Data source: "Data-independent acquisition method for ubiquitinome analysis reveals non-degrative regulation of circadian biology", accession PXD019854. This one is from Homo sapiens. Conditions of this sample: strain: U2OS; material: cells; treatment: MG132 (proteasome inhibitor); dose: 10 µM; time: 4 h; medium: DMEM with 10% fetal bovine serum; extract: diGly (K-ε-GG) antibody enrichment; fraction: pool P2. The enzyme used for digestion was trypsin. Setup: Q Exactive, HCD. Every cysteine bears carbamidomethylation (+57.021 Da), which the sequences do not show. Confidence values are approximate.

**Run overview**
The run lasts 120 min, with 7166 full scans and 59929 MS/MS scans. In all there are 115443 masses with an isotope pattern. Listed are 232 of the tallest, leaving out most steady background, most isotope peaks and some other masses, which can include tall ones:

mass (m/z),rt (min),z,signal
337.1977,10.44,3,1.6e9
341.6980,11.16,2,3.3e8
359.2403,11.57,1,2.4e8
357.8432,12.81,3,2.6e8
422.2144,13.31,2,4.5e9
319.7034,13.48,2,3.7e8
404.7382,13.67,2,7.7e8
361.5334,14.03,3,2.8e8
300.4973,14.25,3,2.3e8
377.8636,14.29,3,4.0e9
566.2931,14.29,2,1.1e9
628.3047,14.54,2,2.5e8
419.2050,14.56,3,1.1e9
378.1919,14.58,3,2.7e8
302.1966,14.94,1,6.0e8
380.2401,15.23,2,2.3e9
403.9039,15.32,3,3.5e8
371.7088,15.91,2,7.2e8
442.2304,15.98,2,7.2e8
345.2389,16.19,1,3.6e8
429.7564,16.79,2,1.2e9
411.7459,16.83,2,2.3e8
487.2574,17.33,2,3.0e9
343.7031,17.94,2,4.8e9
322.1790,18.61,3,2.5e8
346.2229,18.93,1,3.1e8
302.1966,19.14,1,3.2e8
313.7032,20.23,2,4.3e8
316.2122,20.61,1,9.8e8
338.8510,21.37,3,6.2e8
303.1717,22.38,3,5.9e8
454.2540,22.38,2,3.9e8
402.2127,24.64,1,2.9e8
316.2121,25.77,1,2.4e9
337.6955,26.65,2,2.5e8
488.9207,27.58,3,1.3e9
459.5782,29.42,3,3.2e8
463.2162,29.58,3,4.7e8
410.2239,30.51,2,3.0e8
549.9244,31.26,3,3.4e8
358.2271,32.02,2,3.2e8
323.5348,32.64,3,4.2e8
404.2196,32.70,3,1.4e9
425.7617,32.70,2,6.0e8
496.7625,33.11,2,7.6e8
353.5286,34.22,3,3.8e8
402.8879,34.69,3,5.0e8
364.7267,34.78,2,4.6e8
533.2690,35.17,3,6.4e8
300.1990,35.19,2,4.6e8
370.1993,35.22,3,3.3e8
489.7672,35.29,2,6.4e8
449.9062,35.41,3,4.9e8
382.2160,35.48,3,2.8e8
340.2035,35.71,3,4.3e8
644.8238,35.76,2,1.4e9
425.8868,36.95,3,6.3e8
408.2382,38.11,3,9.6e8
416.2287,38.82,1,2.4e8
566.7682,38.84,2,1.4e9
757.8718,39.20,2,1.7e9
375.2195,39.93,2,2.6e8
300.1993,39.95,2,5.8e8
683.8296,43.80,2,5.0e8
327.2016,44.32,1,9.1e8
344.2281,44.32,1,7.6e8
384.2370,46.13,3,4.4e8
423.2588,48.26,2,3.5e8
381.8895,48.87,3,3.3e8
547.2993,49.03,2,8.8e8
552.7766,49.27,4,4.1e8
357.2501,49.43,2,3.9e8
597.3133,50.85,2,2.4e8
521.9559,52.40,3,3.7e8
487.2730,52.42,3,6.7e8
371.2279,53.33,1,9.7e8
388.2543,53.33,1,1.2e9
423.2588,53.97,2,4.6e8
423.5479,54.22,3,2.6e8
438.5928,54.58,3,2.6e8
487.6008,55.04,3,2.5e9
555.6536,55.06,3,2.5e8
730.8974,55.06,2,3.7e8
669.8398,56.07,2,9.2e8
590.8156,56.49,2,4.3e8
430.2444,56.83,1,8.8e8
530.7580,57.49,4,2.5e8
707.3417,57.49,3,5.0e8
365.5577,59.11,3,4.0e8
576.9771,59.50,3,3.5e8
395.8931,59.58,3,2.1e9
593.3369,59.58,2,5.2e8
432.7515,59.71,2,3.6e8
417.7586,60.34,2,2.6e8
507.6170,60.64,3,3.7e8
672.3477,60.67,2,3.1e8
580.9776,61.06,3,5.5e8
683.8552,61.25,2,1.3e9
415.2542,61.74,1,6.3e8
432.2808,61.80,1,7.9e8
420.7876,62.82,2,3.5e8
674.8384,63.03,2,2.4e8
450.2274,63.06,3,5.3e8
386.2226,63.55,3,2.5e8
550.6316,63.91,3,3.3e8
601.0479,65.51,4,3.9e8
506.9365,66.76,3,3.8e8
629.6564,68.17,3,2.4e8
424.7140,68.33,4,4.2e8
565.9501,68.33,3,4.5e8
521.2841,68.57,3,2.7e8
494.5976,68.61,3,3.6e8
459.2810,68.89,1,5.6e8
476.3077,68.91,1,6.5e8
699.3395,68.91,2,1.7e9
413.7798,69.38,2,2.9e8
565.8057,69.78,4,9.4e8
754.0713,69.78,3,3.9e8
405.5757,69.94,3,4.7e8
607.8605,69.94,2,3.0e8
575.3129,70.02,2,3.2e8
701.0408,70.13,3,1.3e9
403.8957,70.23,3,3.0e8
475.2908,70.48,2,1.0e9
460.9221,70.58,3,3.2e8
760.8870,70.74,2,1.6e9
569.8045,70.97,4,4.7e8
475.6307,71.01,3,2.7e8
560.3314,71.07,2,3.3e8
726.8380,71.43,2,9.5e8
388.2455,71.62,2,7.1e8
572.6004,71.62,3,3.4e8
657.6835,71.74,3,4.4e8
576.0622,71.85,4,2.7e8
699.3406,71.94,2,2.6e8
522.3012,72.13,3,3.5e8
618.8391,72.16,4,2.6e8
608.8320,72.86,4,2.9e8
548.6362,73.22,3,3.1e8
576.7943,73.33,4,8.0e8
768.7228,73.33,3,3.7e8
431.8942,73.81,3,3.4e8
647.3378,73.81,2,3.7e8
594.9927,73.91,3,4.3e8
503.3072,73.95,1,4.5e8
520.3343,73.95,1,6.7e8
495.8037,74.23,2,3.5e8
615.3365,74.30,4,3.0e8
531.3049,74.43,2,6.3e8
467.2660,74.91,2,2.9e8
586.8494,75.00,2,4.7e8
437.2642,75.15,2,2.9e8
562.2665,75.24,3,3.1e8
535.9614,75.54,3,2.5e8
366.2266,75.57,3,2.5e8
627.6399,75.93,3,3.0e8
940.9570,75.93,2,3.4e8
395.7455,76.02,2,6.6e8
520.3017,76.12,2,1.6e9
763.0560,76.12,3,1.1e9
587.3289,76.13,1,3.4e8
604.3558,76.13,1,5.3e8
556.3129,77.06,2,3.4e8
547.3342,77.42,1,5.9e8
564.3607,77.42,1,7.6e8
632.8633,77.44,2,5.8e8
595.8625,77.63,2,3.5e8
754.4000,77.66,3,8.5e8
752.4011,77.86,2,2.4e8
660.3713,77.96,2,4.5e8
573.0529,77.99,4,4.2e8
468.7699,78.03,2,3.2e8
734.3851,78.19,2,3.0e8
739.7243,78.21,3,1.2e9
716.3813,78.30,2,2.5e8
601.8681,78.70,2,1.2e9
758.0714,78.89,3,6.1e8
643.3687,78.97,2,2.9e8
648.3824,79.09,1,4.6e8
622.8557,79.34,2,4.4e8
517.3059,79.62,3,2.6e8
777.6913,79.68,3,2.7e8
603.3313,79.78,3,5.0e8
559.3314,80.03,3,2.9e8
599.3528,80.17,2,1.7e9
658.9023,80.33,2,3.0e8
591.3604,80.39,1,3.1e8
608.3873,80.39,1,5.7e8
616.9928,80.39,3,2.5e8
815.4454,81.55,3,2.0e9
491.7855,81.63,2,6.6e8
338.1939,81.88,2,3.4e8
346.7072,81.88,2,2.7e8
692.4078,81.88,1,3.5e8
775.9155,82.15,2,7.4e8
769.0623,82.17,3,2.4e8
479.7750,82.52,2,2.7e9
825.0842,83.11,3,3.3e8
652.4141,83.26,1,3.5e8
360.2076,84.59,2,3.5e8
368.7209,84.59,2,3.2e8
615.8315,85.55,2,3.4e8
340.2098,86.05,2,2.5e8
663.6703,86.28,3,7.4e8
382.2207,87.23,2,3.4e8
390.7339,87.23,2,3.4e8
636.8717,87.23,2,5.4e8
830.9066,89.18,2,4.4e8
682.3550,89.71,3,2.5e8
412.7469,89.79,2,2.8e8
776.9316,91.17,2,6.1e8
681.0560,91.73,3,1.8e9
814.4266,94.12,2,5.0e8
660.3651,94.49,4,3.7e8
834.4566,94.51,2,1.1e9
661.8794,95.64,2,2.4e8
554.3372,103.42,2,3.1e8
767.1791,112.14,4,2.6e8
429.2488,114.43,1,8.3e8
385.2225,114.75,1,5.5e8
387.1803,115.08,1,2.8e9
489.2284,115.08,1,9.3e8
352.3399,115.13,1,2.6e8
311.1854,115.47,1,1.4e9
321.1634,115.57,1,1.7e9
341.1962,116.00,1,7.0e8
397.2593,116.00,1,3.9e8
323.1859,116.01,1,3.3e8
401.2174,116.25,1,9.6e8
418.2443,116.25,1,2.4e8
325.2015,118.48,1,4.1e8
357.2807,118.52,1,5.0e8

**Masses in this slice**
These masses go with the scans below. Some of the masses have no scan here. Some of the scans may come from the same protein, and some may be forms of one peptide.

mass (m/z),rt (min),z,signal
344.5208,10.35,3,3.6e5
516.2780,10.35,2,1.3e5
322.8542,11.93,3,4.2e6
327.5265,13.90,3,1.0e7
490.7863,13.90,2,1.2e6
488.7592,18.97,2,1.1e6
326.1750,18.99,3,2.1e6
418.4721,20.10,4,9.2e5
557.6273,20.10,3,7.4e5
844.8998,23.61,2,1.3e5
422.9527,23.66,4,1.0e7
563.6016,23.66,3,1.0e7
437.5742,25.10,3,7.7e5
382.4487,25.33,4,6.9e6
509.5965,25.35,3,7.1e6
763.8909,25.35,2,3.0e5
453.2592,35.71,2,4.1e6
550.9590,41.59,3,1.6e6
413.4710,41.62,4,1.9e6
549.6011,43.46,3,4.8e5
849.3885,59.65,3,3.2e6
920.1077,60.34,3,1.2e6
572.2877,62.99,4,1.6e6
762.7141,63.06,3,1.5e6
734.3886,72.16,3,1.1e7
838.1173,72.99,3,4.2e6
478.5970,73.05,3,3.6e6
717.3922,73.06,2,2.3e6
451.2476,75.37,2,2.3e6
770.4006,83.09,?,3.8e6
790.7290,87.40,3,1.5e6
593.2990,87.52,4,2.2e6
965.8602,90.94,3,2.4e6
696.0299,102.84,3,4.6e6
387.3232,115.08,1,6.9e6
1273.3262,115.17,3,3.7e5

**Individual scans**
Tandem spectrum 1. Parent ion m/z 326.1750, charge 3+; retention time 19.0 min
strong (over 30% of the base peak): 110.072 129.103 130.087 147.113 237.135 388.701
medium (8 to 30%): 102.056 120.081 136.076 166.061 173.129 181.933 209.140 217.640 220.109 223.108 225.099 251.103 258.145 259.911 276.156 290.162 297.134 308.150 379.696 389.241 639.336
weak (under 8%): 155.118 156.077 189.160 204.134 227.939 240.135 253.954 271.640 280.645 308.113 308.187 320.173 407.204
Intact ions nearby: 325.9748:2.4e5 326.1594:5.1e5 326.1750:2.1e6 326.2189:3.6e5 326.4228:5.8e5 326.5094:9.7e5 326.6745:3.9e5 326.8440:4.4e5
Proposed sequence: TVHSYLEK
Estimated probability: 0.99
Not ruled out: nothing close
Protein: Cohesin subunit SA-1 (STAG1, Q8WVM7)
Fragment assignments: 110.072 is immonium H | 129.103 is y1-H2O | 147.113 is y1 | 130.087 is y1-NH3 | 237.135 is int(VH) | 388.701 is y6^2 | 258.145 is y2-H2O | 136.076 is immonium Y | 639.336 is y5 | 276.156 is y2 | 389.241 is y3 | 173.129 is a2 | 209.140 is int(VH-CO) | 379.696 is y6-H2O^2 | 225.099 is int(HS) | 102.056 is immonium E | 223.108 is int(SY-CO) | 251.103 is int(SY) | 320.173 is y5^2 | 407.204 is b4-H2O

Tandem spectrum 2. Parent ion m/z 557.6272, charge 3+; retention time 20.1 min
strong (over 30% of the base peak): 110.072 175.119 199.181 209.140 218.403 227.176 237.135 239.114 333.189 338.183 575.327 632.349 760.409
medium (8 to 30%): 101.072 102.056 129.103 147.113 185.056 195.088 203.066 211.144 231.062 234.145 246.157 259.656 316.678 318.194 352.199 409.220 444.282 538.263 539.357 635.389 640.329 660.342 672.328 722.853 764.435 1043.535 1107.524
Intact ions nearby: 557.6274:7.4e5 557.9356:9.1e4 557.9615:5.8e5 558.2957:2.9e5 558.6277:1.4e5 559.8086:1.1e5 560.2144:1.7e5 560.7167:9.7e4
Proposed sequence: ILTHVAEM(ox)QGK(gg)SAR
Estimated probability: 0.99
Not ruled out: nothing close
Protein: SUN domain-containing protein 2 (SUN2, Q9UH99)
Fragment assignments: 199.181 is a2 | 632.349 is y5 | 333.189 is y3 | 239.114 is int(TH) | 110.072 is immonium H | 237.135 is int(HV) | 227.176 is b2 | 338.183 is int(THV) | 175.119 is y1 | 209.140 is int(HV-CO) | 575.327 is y4 | 760.409 is y6 | 764.435 is b7 | 101.072 is immonium Q | 640.329 is y11-CH4SO^2 | 246.157 is y2 | 352.199 is int(LTH) | 672.328 is y11^2 | 1107.524 is y9 | 316.678 is y5^2 | 722.853 is y12^2 | 635.389 is b6 | 102.056 is immonium E | 409.220 is int(THVA)

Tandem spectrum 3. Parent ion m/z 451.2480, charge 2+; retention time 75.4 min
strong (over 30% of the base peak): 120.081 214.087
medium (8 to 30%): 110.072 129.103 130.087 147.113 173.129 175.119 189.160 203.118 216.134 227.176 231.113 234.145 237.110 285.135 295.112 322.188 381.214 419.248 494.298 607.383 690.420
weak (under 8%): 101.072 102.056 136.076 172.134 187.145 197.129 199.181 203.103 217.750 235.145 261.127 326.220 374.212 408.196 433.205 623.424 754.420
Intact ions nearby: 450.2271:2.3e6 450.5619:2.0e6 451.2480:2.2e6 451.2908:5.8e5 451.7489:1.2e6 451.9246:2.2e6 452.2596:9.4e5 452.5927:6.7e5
Proposed sequence: FM(ox)LLFSK
Estimated probability: 0.99
Not ruled out: nothing close
Protein: Formin-like protein 3 (FMNL3, Q8IVF7)
Fragment assignments: 120.081 is immonium F | 129.103 is y1-H2O | 234.145 is y2 | 381.214 is y3 | 607.383 is y5 | 130.087 is y1-NH3 | 231.113 is b2-CH4SO | 147.113 is y1 | 295.112 is b2 | 494.298 is y4 | 227.176 is int(LL) | 419.248 is precursor-CH4SO^2 | 690.420 is y6-CH4SO | 216.134 is y2-H2O | 408.196 is b3 | 199.181 is int(LL-CO) | 261.127 is int(M(ox)L) | 374.212 is int(M(ox)LL) | 754.420 is y6

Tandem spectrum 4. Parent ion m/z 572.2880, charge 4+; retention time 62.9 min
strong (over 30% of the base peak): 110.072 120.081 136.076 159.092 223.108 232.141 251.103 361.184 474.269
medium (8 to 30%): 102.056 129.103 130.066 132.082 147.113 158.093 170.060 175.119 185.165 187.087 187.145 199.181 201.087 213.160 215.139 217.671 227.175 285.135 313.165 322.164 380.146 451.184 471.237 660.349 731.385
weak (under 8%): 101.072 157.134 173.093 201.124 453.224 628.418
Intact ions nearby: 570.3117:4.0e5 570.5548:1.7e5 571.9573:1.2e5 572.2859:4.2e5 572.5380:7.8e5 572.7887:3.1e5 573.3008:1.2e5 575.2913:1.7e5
Proposed sequence: SYEAIAK(gg)HNQVEAAWLEGR
Estimated probability: 0.99
Not ruled out: nothing close
Protein: E3 ubiquitin-protein ligase TRIM35 (TRIM35, Q9UPQ4)
Fragment assignments: 223.108 is a2 | 159.092 is immonium W | 474.269 is y4 | 361.184 is y3 | 232.141 is y2 | 136.076 is immonium Y | 251.103 is b2 | 110.072 is immonium H | 660.349 is y5 | 175.119 is y1 | 451.184 is b4 | 380.146 is b3 | 201.087 is int(EA) | 102.056 is immonium E | 322.164 is y5-NH3^2 | 158.093 is y1-NH3 | 731.385 is y6 | 101.072 is immonium Q | 173.093 is int(EA-CO)

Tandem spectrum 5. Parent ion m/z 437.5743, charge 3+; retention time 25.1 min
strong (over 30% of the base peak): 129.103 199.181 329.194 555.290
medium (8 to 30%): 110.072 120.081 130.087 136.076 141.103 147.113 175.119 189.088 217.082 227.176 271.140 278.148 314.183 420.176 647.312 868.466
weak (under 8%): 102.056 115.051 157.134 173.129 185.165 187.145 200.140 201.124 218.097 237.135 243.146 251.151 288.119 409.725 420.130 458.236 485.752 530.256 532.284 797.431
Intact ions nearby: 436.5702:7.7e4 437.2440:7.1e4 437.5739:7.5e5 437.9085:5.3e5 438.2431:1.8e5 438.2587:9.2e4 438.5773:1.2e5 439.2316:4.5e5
Proposed sequence: IISEAK(gg)PEGPR
Estimated probability: 0.99
Not ruled out: nothing close
Protein: Ubiquitin carboxyl-terminal hydrolase 13 (USP13, Q92995)
Fragment assignments: 555.290 is y5 | 199.181 is a2 | 329.194 is y3 | 217.082 is int(SE) | 278.148 is y5^2 | 227.176 is b2 | 189.088 is int(SE-CO) | 868.466 is y7 | 175.119 is y1 | 314.183 is int(AK(gg)) | 458.236 is y4 | 288.119 is int(SEA) | 173.129 is int(IS-CO) | 102.056 is immonium E | 797.431 is y6 | 201.124 is int(IS) | 530.256 is int(SEAK(gg))

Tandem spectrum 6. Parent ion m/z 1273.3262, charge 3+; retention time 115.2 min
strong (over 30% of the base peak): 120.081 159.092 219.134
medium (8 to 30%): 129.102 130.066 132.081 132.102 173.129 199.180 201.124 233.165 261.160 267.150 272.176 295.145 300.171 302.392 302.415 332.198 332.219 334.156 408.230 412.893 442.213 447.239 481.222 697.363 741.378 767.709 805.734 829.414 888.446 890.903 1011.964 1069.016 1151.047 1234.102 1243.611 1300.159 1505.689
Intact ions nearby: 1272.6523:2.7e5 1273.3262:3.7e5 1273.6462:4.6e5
Proposed sequence: no reliable match

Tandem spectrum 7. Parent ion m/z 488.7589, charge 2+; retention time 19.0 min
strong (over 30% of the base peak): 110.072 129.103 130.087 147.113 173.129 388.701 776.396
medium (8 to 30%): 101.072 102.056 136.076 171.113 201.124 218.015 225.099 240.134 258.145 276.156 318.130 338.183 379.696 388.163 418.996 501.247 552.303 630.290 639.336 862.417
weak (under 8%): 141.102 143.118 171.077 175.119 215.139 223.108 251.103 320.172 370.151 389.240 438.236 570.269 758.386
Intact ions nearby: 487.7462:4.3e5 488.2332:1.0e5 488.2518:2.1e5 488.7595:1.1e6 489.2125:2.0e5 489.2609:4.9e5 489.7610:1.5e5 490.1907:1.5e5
The same neutral mass as scan 1, at another charge and at about the same time. The peaks in common include that scan's y1, y2, y3, y5, y5^2 and y6^2.
Proposed sequence: TVHSYLEK
Estimated probability: 0.99
Not ruled out: nothing close
Protein: Cohesin subunit SA-1 (STAG1, Q8WVM7)
Fragment assignments: 173.129 is a2 | 388.701 is y6^2 | 110.072 is immonium H | 129.103 is y1-H2O | 147.113 is y1 | 776.396 is y6 | 130.087 is y1-NH3 | 379.696 is y6-H2O^2 | 639.336 is y5 | 338.183 is b3 | 225.099 is int(HS) | 201.124 is b2 | 258.145 is y2-H2O | 102.056 is immonium E | 388.163 is int(HSY) | 501.247 is int(HSYL) | 276.156 is y2 | 552.303 is y4 | 136.076 is immonium Y | 223.108 is int(SY-CO) | 251.103 is int(SY) | 570.269 is b5-H2O | 320.172 is y5^2 | 438.236 is y7^2 | 758.386 is y6-H2O | 370.151 is int(HSY-H2O) | 389.240 is y3

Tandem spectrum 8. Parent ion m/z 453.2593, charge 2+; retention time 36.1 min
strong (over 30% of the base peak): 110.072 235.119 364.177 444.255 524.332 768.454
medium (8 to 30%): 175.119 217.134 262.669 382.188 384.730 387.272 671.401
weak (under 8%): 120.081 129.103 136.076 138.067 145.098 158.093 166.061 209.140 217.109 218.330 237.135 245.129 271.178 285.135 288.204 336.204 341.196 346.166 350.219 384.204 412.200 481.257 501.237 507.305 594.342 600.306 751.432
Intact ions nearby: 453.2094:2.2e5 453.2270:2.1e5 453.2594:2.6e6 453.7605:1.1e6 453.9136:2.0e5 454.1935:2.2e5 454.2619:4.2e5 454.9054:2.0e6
Proposed sequence: unidentified

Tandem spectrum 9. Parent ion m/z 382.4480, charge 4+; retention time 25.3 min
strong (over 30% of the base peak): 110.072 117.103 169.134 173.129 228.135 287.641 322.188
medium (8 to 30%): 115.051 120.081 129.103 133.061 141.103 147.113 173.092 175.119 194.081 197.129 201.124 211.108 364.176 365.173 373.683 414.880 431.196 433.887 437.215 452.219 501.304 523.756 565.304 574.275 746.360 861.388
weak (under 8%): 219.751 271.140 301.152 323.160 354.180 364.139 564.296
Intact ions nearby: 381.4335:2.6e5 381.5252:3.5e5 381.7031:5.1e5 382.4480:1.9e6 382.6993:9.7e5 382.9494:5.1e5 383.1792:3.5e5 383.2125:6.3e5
Proposed sequence: VQPVK(gg)DTAHDFR
Estimated probability: 0.99
Not ruled out: nothing close
Protein: E3 ubiquitin-protein ligase TRIM35 (TRIM35, Q9UPQ4)
Fragment assignments: 322.188 is y2 | 169.134 is int(PV-CO) | 110.072 is immonium H | 287.641 is y4^2 | 228.135 is b2 | 437.215 is y3 | 211.108 is b2-NH3 | 120.081 is immonium F | 574.275 is y4 | 861.388 is y7 | 175.119 is y1 | 433.887 is y10^3 | 373.683 is y6^2 | 173.092 is int(TA) | 197.129 is int(PV) | 365.173 is y6-NH3^2 | 431.196 is y7^2 | 746.360 is y6 | 323.160 is y5^2

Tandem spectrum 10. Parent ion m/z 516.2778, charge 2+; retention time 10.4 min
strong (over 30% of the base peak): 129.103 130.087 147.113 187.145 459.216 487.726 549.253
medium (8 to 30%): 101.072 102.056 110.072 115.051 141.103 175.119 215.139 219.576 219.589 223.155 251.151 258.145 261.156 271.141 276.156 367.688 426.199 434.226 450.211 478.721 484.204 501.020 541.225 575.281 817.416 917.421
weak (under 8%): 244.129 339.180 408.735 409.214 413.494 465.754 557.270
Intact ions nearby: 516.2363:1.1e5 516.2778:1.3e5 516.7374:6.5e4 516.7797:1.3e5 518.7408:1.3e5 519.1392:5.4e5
Proposed sequence: TLK(gg)ENANK
Estimated probability: 0.99
Not ruled out: nothing close
Protein: S-methyl-5'-thioadenosine phosphorylase (MTAP, Q13126)
Fragment assignments: 187.145 is a2 | 129.103 is y1-H2O | 147.113 is y1 | 130.087 is y1-NH3 | 817.416 is y6 | 215.139 is b2 | 575.281 is y5 | 102.056 is immonium E | 261.156 is y2 | 465.754 is y7^2 | 557.270 is y5-H2O | 409.214 is y6^2 | 244.129 is y2-NH3

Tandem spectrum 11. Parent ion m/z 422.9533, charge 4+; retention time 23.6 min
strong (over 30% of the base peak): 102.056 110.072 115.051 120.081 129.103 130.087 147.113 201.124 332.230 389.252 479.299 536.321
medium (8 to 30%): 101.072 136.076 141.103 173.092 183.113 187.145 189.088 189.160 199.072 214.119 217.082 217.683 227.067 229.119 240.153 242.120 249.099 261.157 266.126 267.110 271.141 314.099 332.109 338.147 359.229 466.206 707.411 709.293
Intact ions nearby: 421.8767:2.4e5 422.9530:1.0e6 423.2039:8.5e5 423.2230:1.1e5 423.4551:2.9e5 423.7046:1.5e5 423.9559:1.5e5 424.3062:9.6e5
Proposed sequence: AEHQQDSEDLFK(gg)K
Estimated probability: 0.99
Not ruled out: nothing close
Protein: SUN domain-containing protein 2 (SUN2, Q9UH99)
Fragment assignments: 120.081 is immonium F | 110.072 is immonium H | 129.103 is y1-H2O | 102.056 is immonium E | 536.321 is y3 | 147.113 is y1 | 389.252 is y2 | 130.087 is y1-NH3 | 173.092 is a2 | 338.147 is b3 | 466.206 is b4 | 332.109 is int(DSE) | 101.072 is immonium Q | 709.293 is b6 | 314.099 is int(DSE-H2O)

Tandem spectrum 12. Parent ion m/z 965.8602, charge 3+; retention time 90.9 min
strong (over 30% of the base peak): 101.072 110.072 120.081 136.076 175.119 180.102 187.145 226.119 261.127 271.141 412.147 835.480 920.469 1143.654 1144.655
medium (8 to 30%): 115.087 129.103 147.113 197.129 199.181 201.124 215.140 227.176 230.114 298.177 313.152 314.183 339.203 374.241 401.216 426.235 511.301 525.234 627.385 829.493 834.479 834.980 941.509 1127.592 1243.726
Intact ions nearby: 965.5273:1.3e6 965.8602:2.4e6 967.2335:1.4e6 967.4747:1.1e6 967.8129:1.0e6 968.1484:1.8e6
Proposed sequence: AK(gg)SLLLTTIPQIGSTEWSETLHNLK with an M+1 precursor
Estimated probability: 0.90
Not ruled out: nothing close
Protein: S-methyl-5'-thioadenosine phosphorylase (MTAP, Q13126)
Fragment assignments: 920.469 is y16^2 | 101.072 is immonium Q | 110.072 is immonium H | 129.103 is y1-H2O | 314.183 is b2 | 147.113 is y1 | 511.301 is y4 | 401.216 is b3 | 1127.592 is y9 | 627.385 is b5 | 374.241 is y3 | 941.509 is y8

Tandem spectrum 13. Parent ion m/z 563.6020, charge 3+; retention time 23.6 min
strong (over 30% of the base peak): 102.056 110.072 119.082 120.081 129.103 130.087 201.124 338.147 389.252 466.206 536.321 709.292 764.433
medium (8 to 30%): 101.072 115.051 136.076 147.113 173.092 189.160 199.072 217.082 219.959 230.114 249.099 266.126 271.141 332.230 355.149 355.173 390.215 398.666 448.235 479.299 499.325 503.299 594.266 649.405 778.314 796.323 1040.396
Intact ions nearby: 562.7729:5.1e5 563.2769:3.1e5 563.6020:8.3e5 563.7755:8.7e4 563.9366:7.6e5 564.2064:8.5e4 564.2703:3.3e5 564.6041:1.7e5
The same neutral mass as scan 11, at another charge and at about the same time. Recurring here: that scan's b3, b4, b6, y1, y2 and y3.
Proposed sequence: AEHQQDSEDLFK(gg)K
Estimated probability: 0.99
Not ruled out: nothing close
Protein: SUN domain-containing protein 2 (SUN2, Q9UH99)
Fragment assignments: 536.321 is y3 | 389.252 is y2 | 129.103 is y1-H2O | 110.072 is immonium H | 764.433 is y5 | 102.056 is immonium E | 120.081 is immonium F | 709.292 is b6 | 466.206 is b4 | 130.087 is y1-NH3 | 338.147 is b3 | 147.113 is y1 | 1040.396 is b9 | 390.215 is int(FK(gg)) | 649.405 is y4 | 796.323 is b7 | 594.266 is b5 | 199.072 is int(SE-H2O) | 266.126 is int(HQ) | 173.092 is a2 | 778.314 is b7-H2O | 217.082 is int(SE) | 355.149 is b6^2 | 398.666 is b7^2 | 101.072 is immonium Q | 503.299 is int(LFK(gg))

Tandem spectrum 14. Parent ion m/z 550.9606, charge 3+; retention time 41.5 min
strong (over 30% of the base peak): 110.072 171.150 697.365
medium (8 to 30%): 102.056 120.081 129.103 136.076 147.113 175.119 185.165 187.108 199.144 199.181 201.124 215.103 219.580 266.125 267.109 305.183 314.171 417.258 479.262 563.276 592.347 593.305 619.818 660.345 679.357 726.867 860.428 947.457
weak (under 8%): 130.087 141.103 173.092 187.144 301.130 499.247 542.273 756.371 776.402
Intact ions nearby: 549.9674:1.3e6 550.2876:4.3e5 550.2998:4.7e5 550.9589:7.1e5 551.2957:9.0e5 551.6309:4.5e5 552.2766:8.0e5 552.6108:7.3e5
Proposed sequence: VVDVIGAHYPGTHSAK
Estimated probability: 0.99
Not ruled out: nothing close
Protein: Galactocerebrosidase (GALC, P54803)
Fragment assignments: 171.150 is a2 | 697.365 is y7 | 110.072 is immonium H | 199.144 is b2 | 314.171 is b3 | 860.428 is y8 | 187.108 is int(VD-CO) | 726.867 is y14^2 | 129.103 is y1-H2O | 215.103 is int(VD) | 619.818 is y12^2 | 136.076 is immonium Y | 147.113 is y1 | 563.276 is y11^2 | 660.345 is y13-H2O^2 | 266.125 is int(GAH) | 305.183 is y3 | 201.124 is y2-NH3 | 679.357 is y7-H2O | 301.130 is int(HY) | 130.087 is y1-NH3 | 499.247 is y9^2 | 776.402 is y15^2

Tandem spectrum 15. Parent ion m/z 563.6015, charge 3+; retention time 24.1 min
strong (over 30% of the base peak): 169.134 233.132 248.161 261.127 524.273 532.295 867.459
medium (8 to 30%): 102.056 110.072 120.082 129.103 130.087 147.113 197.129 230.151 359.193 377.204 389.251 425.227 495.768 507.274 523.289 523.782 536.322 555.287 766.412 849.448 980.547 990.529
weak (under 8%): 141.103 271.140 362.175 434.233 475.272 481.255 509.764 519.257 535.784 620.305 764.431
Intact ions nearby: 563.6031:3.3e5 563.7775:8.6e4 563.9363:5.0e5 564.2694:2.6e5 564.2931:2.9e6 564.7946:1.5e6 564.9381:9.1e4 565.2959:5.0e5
The same neutral mass as scan 11, in a different charge state. The peaks in common include scan 11's y1, y2 and y3.
Proposed sequence: AEHQQDSEDLFK(gg)K
Estimated probability: 0.90
Not ruled out: nothing close
Protein: SUN domain-containing protein 2 (SUN2, Q9UH99)
Fragment assignments: 147.113 is y1 | 129.103 is y1-H2O | 130.087 is y1-NH3 | 389.251 is y2 | 536.322 is y3 | 120.082 is immonium F | 110.072 is immonium H | 102.056 is immonium E | 764.431 is y5

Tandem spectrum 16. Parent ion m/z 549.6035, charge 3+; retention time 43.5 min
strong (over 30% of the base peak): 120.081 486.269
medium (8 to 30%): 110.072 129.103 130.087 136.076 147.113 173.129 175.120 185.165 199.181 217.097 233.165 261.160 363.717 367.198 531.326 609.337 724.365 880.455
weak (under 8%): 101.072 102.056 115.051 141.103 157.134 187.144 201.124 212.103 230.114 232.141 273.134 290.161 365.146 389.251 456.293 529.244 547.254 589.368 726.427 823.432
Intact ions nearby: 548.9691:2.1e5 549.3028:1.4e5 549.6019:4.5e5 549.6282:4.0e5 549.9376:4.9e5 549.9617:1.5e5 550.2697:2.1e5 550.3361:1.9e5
Proposed sequence: unknown

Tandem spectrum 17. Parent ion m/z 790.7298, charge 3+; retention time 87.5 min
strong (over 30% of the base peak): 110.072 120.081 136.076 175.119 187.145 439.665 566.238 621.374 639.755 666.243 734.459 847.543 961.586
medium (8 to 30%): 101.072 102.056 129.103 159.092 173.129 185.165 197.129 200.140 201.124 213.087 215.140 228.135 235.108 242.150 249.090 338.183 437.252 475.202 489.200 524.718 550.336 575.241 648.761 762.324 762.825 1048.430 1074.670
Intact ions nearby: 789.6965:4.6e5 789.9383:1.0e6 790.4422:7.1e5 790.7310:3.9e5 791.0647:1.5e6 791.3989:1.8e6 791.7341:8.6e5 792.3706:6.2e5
Proposed sequence: SSGHCHPDVATM(ox)LNILALVYR
Estimated probability: 0.99
Not ruled out: nothing close
Protein: Kinesin light chain 3 (KLC3, Q6P597)
Fragment assignments: 734.459 is y6 | 621.374 is y5 | 136.076 is immonium Y | 566.238 is b11-H2O^2 | 175.119 is y1 | 110.072 is immonium H | 439.665 is b8^2 | 961.586 is y8 | 847.543 is y7 | 639.755 is b12-H2O^2 | 666.243 is b6 | 550.336 is y4 | 648.761 is b12^2 | 524.718 is b10^2 | 228.135 is int(LN) | 489.200 is b9^2 | 338.183 is y2 | 762.825 is b14^2 isotope | 437.252 is y3 | 762.324 is b14^2 | 200.140 is int(LN-CO) | 1074.670 is y9 | 575.241 is b11^2 | 213.087 is int(PD) | 1048.430 is b10 | 249.090 is int(TM(ox))

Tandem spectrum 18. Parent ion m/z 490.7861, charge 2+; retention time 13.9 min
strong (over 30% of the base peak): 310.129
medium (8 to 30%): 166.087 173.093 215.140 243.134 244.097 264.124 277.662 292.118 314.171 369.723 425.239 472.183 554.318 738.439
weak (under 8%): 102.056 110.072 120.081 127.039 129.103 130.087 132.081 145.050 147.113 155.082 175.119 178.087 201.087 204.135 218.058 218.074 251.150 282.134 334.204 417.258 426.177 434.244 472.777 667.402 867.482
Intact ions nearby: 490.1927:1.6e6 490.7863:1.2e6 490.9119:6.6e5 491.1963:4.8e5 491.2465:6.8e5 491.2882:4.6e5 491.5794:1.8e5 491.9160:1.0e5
Proposed sequence: IEALHK(gg)R
Estimated probability: 0.99
Not ruled out: nothing close
Protein: Cohesin subunit SA-1 (STAG1, Q8WVM7) (or a close relative)
Fragment assignments: 738.439 is y5 | 243.134 is b2 | 215.140 is a2 | 554.318 is y3 | 425.239 is y6-H2O^2 | 314.171 is b3 | 369.723 is y5^2 | 434.244 is y6^2 | 667.402 is y4 | 417.258 is y2 | 867.482 is y6 | 110.072 is immonium H | 175.119 is y1 | 102.056 is immonium E | 334.204 is y4^2

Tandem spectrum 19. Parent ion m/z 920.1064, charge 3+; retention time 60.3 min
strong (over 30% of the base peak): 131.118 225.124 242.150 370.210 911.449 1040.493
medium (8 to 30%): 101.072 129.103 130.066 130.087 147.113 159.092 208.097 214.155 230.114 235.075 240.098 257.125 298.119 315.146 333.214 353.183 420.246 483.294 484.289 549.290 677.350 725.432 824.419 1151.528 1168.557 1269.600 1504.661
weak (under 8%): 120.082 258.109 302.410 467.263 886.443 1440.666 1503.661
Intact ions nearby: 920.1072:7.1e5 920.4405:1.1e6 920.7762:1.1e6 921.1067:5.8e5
Proposed sequence: IQQLK(gg)SEWQSM(ox)TQESFQESSVK
Estimated probability: 0.99
Not ruled out: nothing close
Protein: SUN domain-containing protein 2 (SUN2, Q9UH99)
Fragment assignments: 242.150 is b2 | 370.210 is b3 | 911.449 is y8 | 1040.493 is y9 | 225.124 is b2-NH3 | 420.246 is y4 | 159.092 is immonium W | 101.072 is immonium Q | 147.113 is y1 | 824.419 is y7 | 549.290 is y5 | 1269.600 is y11 | 677.350 is y6 | 214.155 is a2 | 484.289 is int(QLK(gg)) | 257.125 is int(QQ) | 333.214 is y3 | 1168.557 is y10 | 315.146 is int(WQ) | 725.432 is b5 | 235.075 is int(SM(ox)) | 1151.528 is y10-NH3 | 129.103 is y1-H2O | 240.098 is int(QE-H2O) | 130.087 is y1-NH3 | 483.294 is b4 | 230.114 is int(TQ) | 353.183 is b3-NH3 | 1504.661 is y13 isotope | 1503.661 is y13 | 120.082 is immonium F | 258.109 is int(QE)

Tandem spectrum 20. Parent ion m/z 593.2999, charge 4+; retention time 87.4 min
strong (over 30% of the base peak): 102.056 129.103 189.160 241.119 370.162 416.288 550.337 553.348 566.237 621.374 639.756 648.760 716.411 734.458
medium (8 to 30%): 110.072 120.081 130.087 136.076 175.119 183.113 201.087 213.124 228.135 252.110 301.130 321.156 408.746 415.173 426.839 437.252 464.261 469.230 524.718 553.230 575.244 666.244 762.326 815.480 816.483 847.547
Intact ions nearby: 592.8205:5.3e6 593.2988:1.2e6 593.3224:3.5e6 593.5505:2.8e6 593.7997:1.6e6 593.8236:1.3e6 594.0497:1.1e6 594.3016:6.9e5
The same neutral mass as scan 17, in a different charge state and at about the same time. Recurring here: scan 17's b12^2, b14^2, y1, y3, y4, y5, y6 and y7.
Proposed sequence: SSGHCHPDVATM(ox)LNILALVYR
Estimated probability: 0.99
Not ruled out: nothing close
Protein: Kinesin light chain 3 (KLC3, Q6P597)
Fragment assignments: 621.374 is y5 | 566.237 is b11-H2O^2 | 734.458 is y6 | 648.760 is b12^2 | 639.756 is b12-H2O^2 | 550.337 is y4 | 175.119 is y1 | 110.072 is immonium H | 437.252 is y3 | 136.076 is immonium Y | 575.244 is b11^2 | 524.718 is b10^2 | 762.326 is b14^2 | 666.244 is b6 | 321.156 is y2-NH3 | 228.135 is int(LN) | 847.547 is y7

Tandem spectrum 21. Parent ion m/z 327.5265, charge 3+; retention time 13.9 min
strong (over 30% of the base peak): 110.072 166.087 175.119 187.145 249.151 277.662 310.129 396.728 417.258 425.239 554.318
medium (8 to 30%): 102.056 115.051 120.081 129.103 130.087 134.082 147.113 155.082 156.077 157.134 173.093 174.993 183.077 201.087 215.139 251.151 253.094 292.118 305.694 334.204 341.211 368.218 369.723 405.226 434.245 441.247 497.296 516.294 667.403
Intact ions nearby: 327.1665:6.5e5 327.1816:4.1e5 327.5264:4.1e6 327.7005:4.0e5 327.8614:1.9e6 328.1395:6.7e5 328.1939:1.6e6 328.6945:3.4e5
The same neutral mass as scan 18, in a different charge state and at about the same time. Shared peaks include scan 18's y1, y2, y3, y4, y4^2, y5^2 and y6^2.
Proposed sequence: IEALHK(gg)R
Estimated probability: 0.99
Not ruled out: nothing close
Protein: Cohesin subunit SA-1 (STAG1, Q8WVM7) (or a close relative)
Fragment assignments: 110.072 is immonium H | 277.662 is y3^2 | 554.318 is y3 | 425.239 is y6-H2O^2 | 417.258 is y2 | 175.119 is y1 | 201.087 is int(EA) | 334.204 is y4^2 | 215.139 is a2 | 173.093 is int(EA-CO) | 369.723 is y5^2 | 667.403 is y4 | 102.056 is immonium E | 251.151 is int(LH) | 434.245 is y6^2 | 183.077 is int(EA-H2O)

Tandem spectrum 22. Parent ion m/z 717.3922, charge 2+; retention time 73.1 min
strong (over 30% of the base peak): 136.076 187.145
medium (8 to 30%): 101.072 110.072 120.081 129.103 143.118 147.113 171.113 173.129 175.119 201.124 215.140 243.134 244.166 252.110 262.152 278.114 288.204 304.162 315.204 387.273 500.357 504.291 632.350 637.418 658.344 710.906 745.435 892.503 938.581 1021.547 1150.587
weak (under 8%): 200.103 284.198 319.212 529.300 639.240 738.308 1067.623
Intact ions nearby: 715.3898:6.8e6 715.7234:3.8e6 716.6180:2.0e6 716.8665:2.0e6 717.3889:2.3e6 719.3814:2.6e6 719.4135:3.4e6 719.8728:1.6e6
Proposed sequence: LGLEEFLQK(gg)SR
Estimated probability: 0.99
Not ruled out: nothing close
Protein: Formin-like protein 3 (FMNL3, Q8IVF7)
Fragment assignments: 175.119 is y1 | 632.350 is y4 | 745.435 is y5 | 892.503 is y6 | 101.072 is immonium Q | 143.118 is a2 | 171.113 is b2 | 1021.547 is y7 | 504.291 is y3 | 120.081 is immonium F | 262.152 is y2 | 1150.587 is y8 | 284.198 is b3

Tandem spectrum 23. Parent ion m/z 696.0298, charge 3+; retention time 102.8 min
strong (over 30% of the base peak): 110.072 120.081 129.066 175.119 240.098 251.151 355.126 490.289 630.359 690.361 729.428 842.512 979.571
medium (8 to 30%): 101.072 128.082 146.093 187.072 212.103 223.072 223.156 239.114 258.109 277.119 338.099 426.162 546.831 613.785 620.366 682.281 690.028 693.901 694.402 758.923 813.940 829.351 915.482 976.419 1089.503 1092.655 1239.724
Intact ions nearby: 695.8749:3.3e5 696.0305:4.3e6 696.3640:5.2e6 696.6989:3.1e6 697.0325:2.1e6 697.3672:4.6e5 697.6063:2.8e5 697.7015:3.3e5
Proposed sequence: QQDAQEFFLHLVNLVER
Estimated probability: 0.99
Not ruled out: nothing close
Protein: Ubiquitin carboxyl-terminal hydrolase 13 (USP13, Q92995)
Fragment assignments: 110.072 is immonium H | 355.126 is b3-NH3 | 729.428 is y6 | 842.512 is y7 | 120.081 is immonium F | 240.098 is b2-NH3 | 979.571 is y8 | 490.289 is y8^2 | 630.359 is y5 | 175.119 is y1 | 251.151 is int(LH) | 690.361 is precursor-NH3^3 | 101.072 is a1 | 1092.655 is y9 | 690.028 is precursor-H2O^3 | 976.419 is b8-H2O | 426.162 is b4-NH3 | 813.940 is y13-NH3^2 | 1089.503 is b9-H2O | 682.281 is b6-H2O | 829.351 is b7-H2O | 223.156 is int(LH-CO) | 613.785 is b10-H2O^2 | 694.402 is y11^2 isotope | 239.114 is b2-H2O | 693.901 is y11^2 | 258.109 is int(QE) | 620.366 is y10^2 | 546.831 is y9^2 | 187.072 is int(DA) | 915.482 is y15^2 | 277.119 is int(EF) | 1239.724 is y10

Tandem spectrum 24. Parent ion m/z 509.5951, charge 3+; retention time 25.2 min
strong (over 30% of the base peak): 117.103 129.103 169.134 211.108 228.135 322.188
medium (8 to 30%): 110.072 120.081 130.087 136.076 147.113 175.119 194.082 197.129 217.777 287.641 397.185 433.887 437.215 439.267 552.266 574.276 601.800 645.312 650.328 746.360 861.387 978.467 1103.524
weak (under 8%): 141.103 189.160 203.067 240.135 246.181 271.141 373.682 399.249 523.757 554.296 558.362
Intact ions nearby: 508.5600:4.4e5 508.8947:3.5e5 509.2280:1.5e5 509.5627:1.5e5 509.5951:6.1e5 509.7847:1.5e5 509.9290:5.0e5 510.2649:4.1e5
Same neutral mass as scan 9, in a different charge state and at about the same time. Shared peaks include scan 9's y2, y3, y4, y4^2, y6, y6^2, y7 and y10^3.
Proposed sequence: VQPVK(gg)DTAHDFR
Estimated probability: 0.99
Not ruled out: nothing close
Protein: E3 ubiquitin-protein ligase TRIM35 (TRIM35, Q9UPQ4)
Fragment assignments: 322.188 is y2 | 169.134 is int(PV-CO) | 228.135 is b2 | 211.108 is b2-NH3 | 650.328 is y10^2 | 861.387 is y7 | 552.266 is y8^2 | 746.360 is y6 | 433.887 is y10^3 | 1103.524 is y8 | 110.072 is immonium H | 287.641 is y4^2 | 175.119 is y1 | 197.129 is int(PV) | 574.276 is y4 | 437.215 is y3 | 645.312 is y5 | 120.081 is immonium F | 601.800 is y9^2 | 439.267 is int(PVK(gg)) | 554.296 is int(PVK(gg)D) | 373.682 is y6^2

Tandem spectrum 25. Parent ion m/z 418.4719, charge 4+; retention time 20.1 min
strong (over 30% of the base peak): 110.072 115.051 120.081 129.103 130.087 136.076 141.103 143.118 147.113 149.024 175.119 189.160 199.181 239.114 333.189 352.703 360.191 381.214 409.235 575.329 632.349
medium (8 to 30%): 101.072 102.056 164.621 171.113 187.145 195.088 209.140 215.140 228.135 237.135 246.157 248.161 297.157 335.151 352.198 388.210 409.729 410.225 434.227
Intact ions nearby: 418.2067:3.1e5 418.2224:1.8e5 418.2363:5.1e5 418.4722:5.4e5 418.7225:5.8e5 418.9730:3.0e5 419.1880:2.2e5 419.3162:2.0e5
The same neutral mass as scan 2, in a different charge state and at about the same time. Recurring here: scan 2's y1, y2, y3, y4 and y5.
Proposed sequence: ILTHVAEM(ox)QGK(gg)SAR
Estimated probability: 0.90
Not ruled out: nothing close
Protein: SUN domain-containing protein 2 (SUN2, Q9UH99)
Fragment assignments: 110.072 is immonium H | 333.189 is y3 | 175.119 is y1 | 632.349 is y5 | 199.181 is a2 | 575.329 is y4 | 101.072 is immonium Q | 102.056 is immonium E | 352.198 is int(LTH) | 246.157 is y2

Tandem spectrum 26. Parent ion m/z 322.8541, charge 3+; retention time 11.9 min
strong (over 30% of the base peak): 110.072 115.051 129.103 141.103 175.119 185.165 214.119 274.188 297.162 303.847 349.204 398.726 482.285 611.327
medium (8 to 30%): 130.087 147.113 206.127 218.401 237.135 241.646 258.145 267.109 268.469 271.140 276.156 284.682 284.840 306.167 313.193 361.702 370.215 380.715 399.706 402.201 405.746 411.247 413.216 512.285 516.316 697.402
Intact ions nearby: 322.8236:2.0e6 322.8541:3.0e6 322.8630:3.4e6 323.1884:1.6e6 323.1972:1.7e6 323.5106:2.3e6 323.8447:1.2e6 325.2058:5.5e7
Proposed sequence: LK(gg)EAHVR
Estimated probability: 0.99
Not ruled out: nothing close
Protein: Tissue-type plasminogen activator (PLAT, P00750)
Fragment assignments: 611.327 is y5 | 110.072 is immonium H | 482.285 is y4 | 274.188 is y2 | 175.119 is y1 | 297.162 is y5-H2O^2 | 206.127 is y3^2 | 411.247 is y3 | 241.646 is y4^2 | 306.167 is y5^2

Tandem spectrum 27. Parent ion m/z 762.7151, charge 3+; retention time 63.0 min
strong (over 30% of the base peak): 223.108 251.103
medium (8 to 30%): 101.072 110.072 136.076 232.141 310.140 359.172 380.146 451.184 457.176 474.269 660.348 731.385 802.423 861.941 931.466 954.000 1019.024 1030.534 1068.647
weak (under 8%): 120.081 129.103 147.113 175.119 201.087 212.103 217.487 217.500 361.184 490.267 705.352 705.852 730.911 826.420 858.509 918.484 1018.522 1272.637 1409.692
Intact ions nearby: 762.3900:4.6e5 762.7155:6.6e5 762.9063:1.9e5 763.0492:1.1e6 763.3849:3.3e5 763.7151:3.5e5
The same neutral mass as scan 4, at another charge and at about the same time. The peaks in common include scan 4's b3, b4, y1, y2, y3, y4, y5 and y6.
Proposed sequence: SYEAIAK(gg)HNQVEAAWLEGR
Estimated probability: 0.99
Not ruled out: nothing close
Protein: E3 ubiquitin-protein ligase TRIM35 (TRIM35, Q9UPQ4)
Fragment assignments: 223.108 is a2 | 251.103 is b2 | 931.466 is y8 | 380.146 is b3 | 232.141 is y2 | 451.184 is b4 | 802.423 is y7 | 660.348 is y5 | 731.385 is y6 | 136.076 is immonium Y | 474.269 is y4 | 861.941 is y14^2 | 954.000 is y16^2 | 1030.534 is y9 | 101.072 is immonium Q | 1019.024 is y17^2 isotope | 110.072 is immonium H | 705.852 is y12^2 isotope | 705.352 is y12^2 | 201.087 is int(EA) | 918.484 is y15^2 | 1272.637 is y11 | 361.184 is y3 | 1409.692 is y12 | 1018.522 is y17^2 | 826.420 is y13^2 | 175.119 is y1

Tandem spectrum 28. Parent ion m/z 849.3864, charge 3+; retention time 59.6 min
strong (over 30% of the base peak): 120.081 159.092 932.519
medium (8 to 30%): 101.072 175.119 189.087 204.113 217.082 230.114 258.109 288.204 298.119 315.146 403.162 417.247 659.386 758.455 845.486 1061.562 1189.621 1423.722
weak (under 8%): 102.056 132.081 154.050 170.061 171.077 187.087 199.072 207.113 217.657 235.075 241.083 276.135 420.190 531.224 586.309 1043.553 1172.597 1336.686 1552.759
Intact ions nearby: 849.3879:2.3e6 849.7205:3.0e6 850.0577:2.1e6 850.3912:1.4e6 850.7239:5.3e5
Proposed sequence: SEWQSM(ox)TQESFQESSVK(gg)ELR
Estimated probability: 0.99
Not ruled out: nothing close
Protein: SUN domain-containing protein 2 (SUN2, Q9UH99)
Fragment assignments: 159.092 is immonium W | 120.081 is immonium F | 932.519 is y7 | 315.146 is int(WQ) | 659.386 is y4 | 1061.562 is y8 | 217.082 is b2 | 288.204 is y2 | 189.087 is a2 | 175.119 is y1 | 417.247 is y3 | 845.486 is y6 | 1189.621 is y9 | 403.162 is b3 | 258.109 is int(QE) | 758.455 is y5 | 101.072 is immonium Q | 1423.722 is y11 | 230.114 is int(TQ) | 276.135 is int(FQ) | 235.075 is int(SM(ox)) | 1336.686 is y10 | 586.309 is y9-H2O^2 | 1172.597 is y9-NH3 | 1552.759 is y12 | 531.224 is b4 | 102.056 is immonium E | 1043.553 is y8-H2O | 199.072 is b2-H2O

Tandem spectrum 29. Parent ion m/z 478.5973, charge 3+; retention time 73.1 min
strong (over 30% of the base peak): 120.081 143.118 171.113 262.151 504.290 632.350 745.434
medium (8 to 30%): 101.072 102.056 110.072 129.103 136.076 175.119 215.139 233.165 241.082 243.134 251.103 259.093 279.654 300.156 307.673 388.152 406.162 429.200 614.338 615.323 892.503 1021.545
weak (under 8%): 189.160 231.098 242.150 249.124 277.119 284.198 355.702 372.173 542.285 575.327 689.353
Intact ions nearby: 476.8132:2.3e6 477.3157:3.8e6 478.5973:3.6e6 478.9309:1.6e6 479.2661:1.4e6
The same neutral mass as scan 22, in a different charge state and at about the same time. The peaks in common include scan 22's b3, y1, y2, y3, y4, y5, y6 and y7.
Proposed sequence: LGLEEFLQK(gg)SR
Estimated probability: 0.99
Not ruled out: nothing close
Protein: Formin-like protein 3 (FMNL3, Q8IVF7)
Fragment assignments: 632.350 is y4 | 504.290 is y3 | 120.081 is immonium F | 143.118 is a2 | 171.113 is b2 | 262.151 is y2 | 745.434 is y5 | 259.093 is int(EE) | 175.119 is y1 | 892.503 is y6 | 615.323 is y4-NH3 | 243.134 is int(LE) | 300.156 is int(GLE) | 1021.545 is y7 | 215.139 is int(LE-CO) | 101.072 is immonium Q | 102.056 is immonium E | 241.082 is int(EE-H2O) | 614.338 is y4-H2O | 388.152 is int(EEF-H2O) | 406.162 is int(EEF) | 307.673 is y4-H2O^2 | 429.200 is int(GLEE) | 277.119 is int(EF) | 231.098 is int(EE-CO) | 249.124 is int(EF-CO) | 542.285 is b5 | 242.150 is int(LQ) | 284.198 is b3 | 689.353 is b6

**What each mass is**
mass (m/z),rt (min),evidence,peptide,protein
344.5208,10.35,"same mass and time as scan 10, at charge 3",TLK(gg)ENANK,MTAP
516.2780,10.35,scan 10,TLK(gg)ENANK,MTAP
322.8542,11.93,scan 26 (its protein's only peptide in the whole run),LK(gg)EAHVR,PLAT (rests on one peptide)
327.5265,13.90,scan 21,IEALHK(gg)R,STAG1 (or a close relative)
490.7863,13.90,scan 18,IEALHK(gg)R,STAG1 (or a close relative)
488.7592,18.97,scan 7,TVHSYLEK,STAG1
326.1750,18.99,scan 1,TVHSYLEK,STAG1
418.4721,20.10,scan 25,ILTHVAEM(ox)QGK(gg)SAR,SUN2
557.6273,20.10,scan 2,ILTHVAEM(ox)QGK(gg)SAR,SUN2
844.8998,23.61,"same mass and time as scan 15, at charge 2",AEHQQDSEDLFK(gg)K,SUN2
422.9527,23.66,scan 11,AEHQQDSEDLFK(gg)K,SUN2
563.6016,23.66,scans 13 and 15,AEHQQDSEDLFK(gg)K,SUN2
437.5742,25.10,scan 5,IISEAK(gg)PEGPR,USP13
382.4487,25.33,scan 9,VQPVK(gg)DTAHDFR,TRIM35
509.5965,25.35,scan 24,VQPVK(gg)DTAHDFR,TRIM35
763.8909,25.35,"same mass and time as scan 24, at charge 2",VQPVK(gg)DTAHDFR,TRIM35
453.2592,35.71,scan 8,unknown,-
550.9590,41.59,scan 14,VVDVIGAHYPGTHSAK,GALC
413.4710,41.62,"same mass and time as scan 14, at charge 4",VVDVIGAHYPGTHSAK,GALC
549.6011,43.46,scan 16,unknown,-
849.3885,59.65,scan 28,SEWQSM(ox)TQESFQESSVK(gg)ELR,SUN2
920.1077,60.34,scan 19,IQQLK(gg)SEWQSM(ox)TQESFQESSVK,SUN2
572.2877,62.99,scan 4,SYEAIAK(gg)HNQVEAAWLEGR,TRIM35
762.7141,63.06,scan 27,SYEAIAK(gg)HNQVEAAWLEGR,TRIM35
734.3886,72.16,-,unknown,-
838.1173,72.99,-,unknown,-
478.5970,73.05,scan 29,LGLEEFLQK(gg)SR,FMNL3
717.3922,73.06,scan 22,LGLEEFLQK(gg)SR,FMNL3
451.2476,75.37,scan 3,FM(ox)LLFSK,FMNL3
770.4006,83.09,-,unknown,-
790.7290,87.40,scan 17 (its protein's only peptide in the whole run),SSGHCHPDVATM(ox)LNILALVYR,KLC3 (rests on one peptide)
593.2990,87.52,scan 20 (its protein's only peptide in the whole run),SSGHCHPDVATM(ox)LNILALVYR,KLC3 (rests on one peptide)
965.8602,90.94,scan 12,AK(gg)SLLLTTIPQIGSTEWSETLHNLK with an M+1 precursor,MTAP
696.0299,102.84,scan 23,QQDAQEFFLHLVNLVER,USP13
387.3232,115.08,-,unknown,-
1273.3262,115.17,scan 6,unknown,-

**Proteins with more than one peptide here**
- Scans 1, 7, 18 and 21: 2 peptides of Cohesin subunit SA-1 (STAG1, Q8WVM7). These scans cover residues 859-865 and 1021-1028 of its 1258 residues. 1 of the peptides could also come from a close relative.
- Scans 2, 11, 13, 15, 19, 25 and 28: 4 peptides of SUN domain-containing protein 2 (SUN2, Q9UH99). These scans cover residues 364-376, 388-412 and 492-505 of its 717 residues.
- Scans 3, 22 and 29: 2 peptides of Formin-like protein 3 (FMNL3, Q8IVF7). These scans cover residues 350-360 and 713-719 of its 1028 residues.
- Scans 4, 9, 24 and 27: 2 peptides of E3 ubiquitin-protein ligase TRIM35 (TRIM35, Q9UPQ4). These scans cover residues 134-145 and 168-186 of its 493 residues.
- Scans 5 and 23: 2 peptides of Ubiquitin carboxyl-terminal hydrolase 13 (USP13, Q92995). These scans cover residues 445-461 and 788-798 of its 863 residues.
- Scans 10 and 12: 2 peptides of S-methyl-5'-thioadenosine phosphorylase (MTAP, Q13126). These scans cover residues 239-271 of its 283 residues.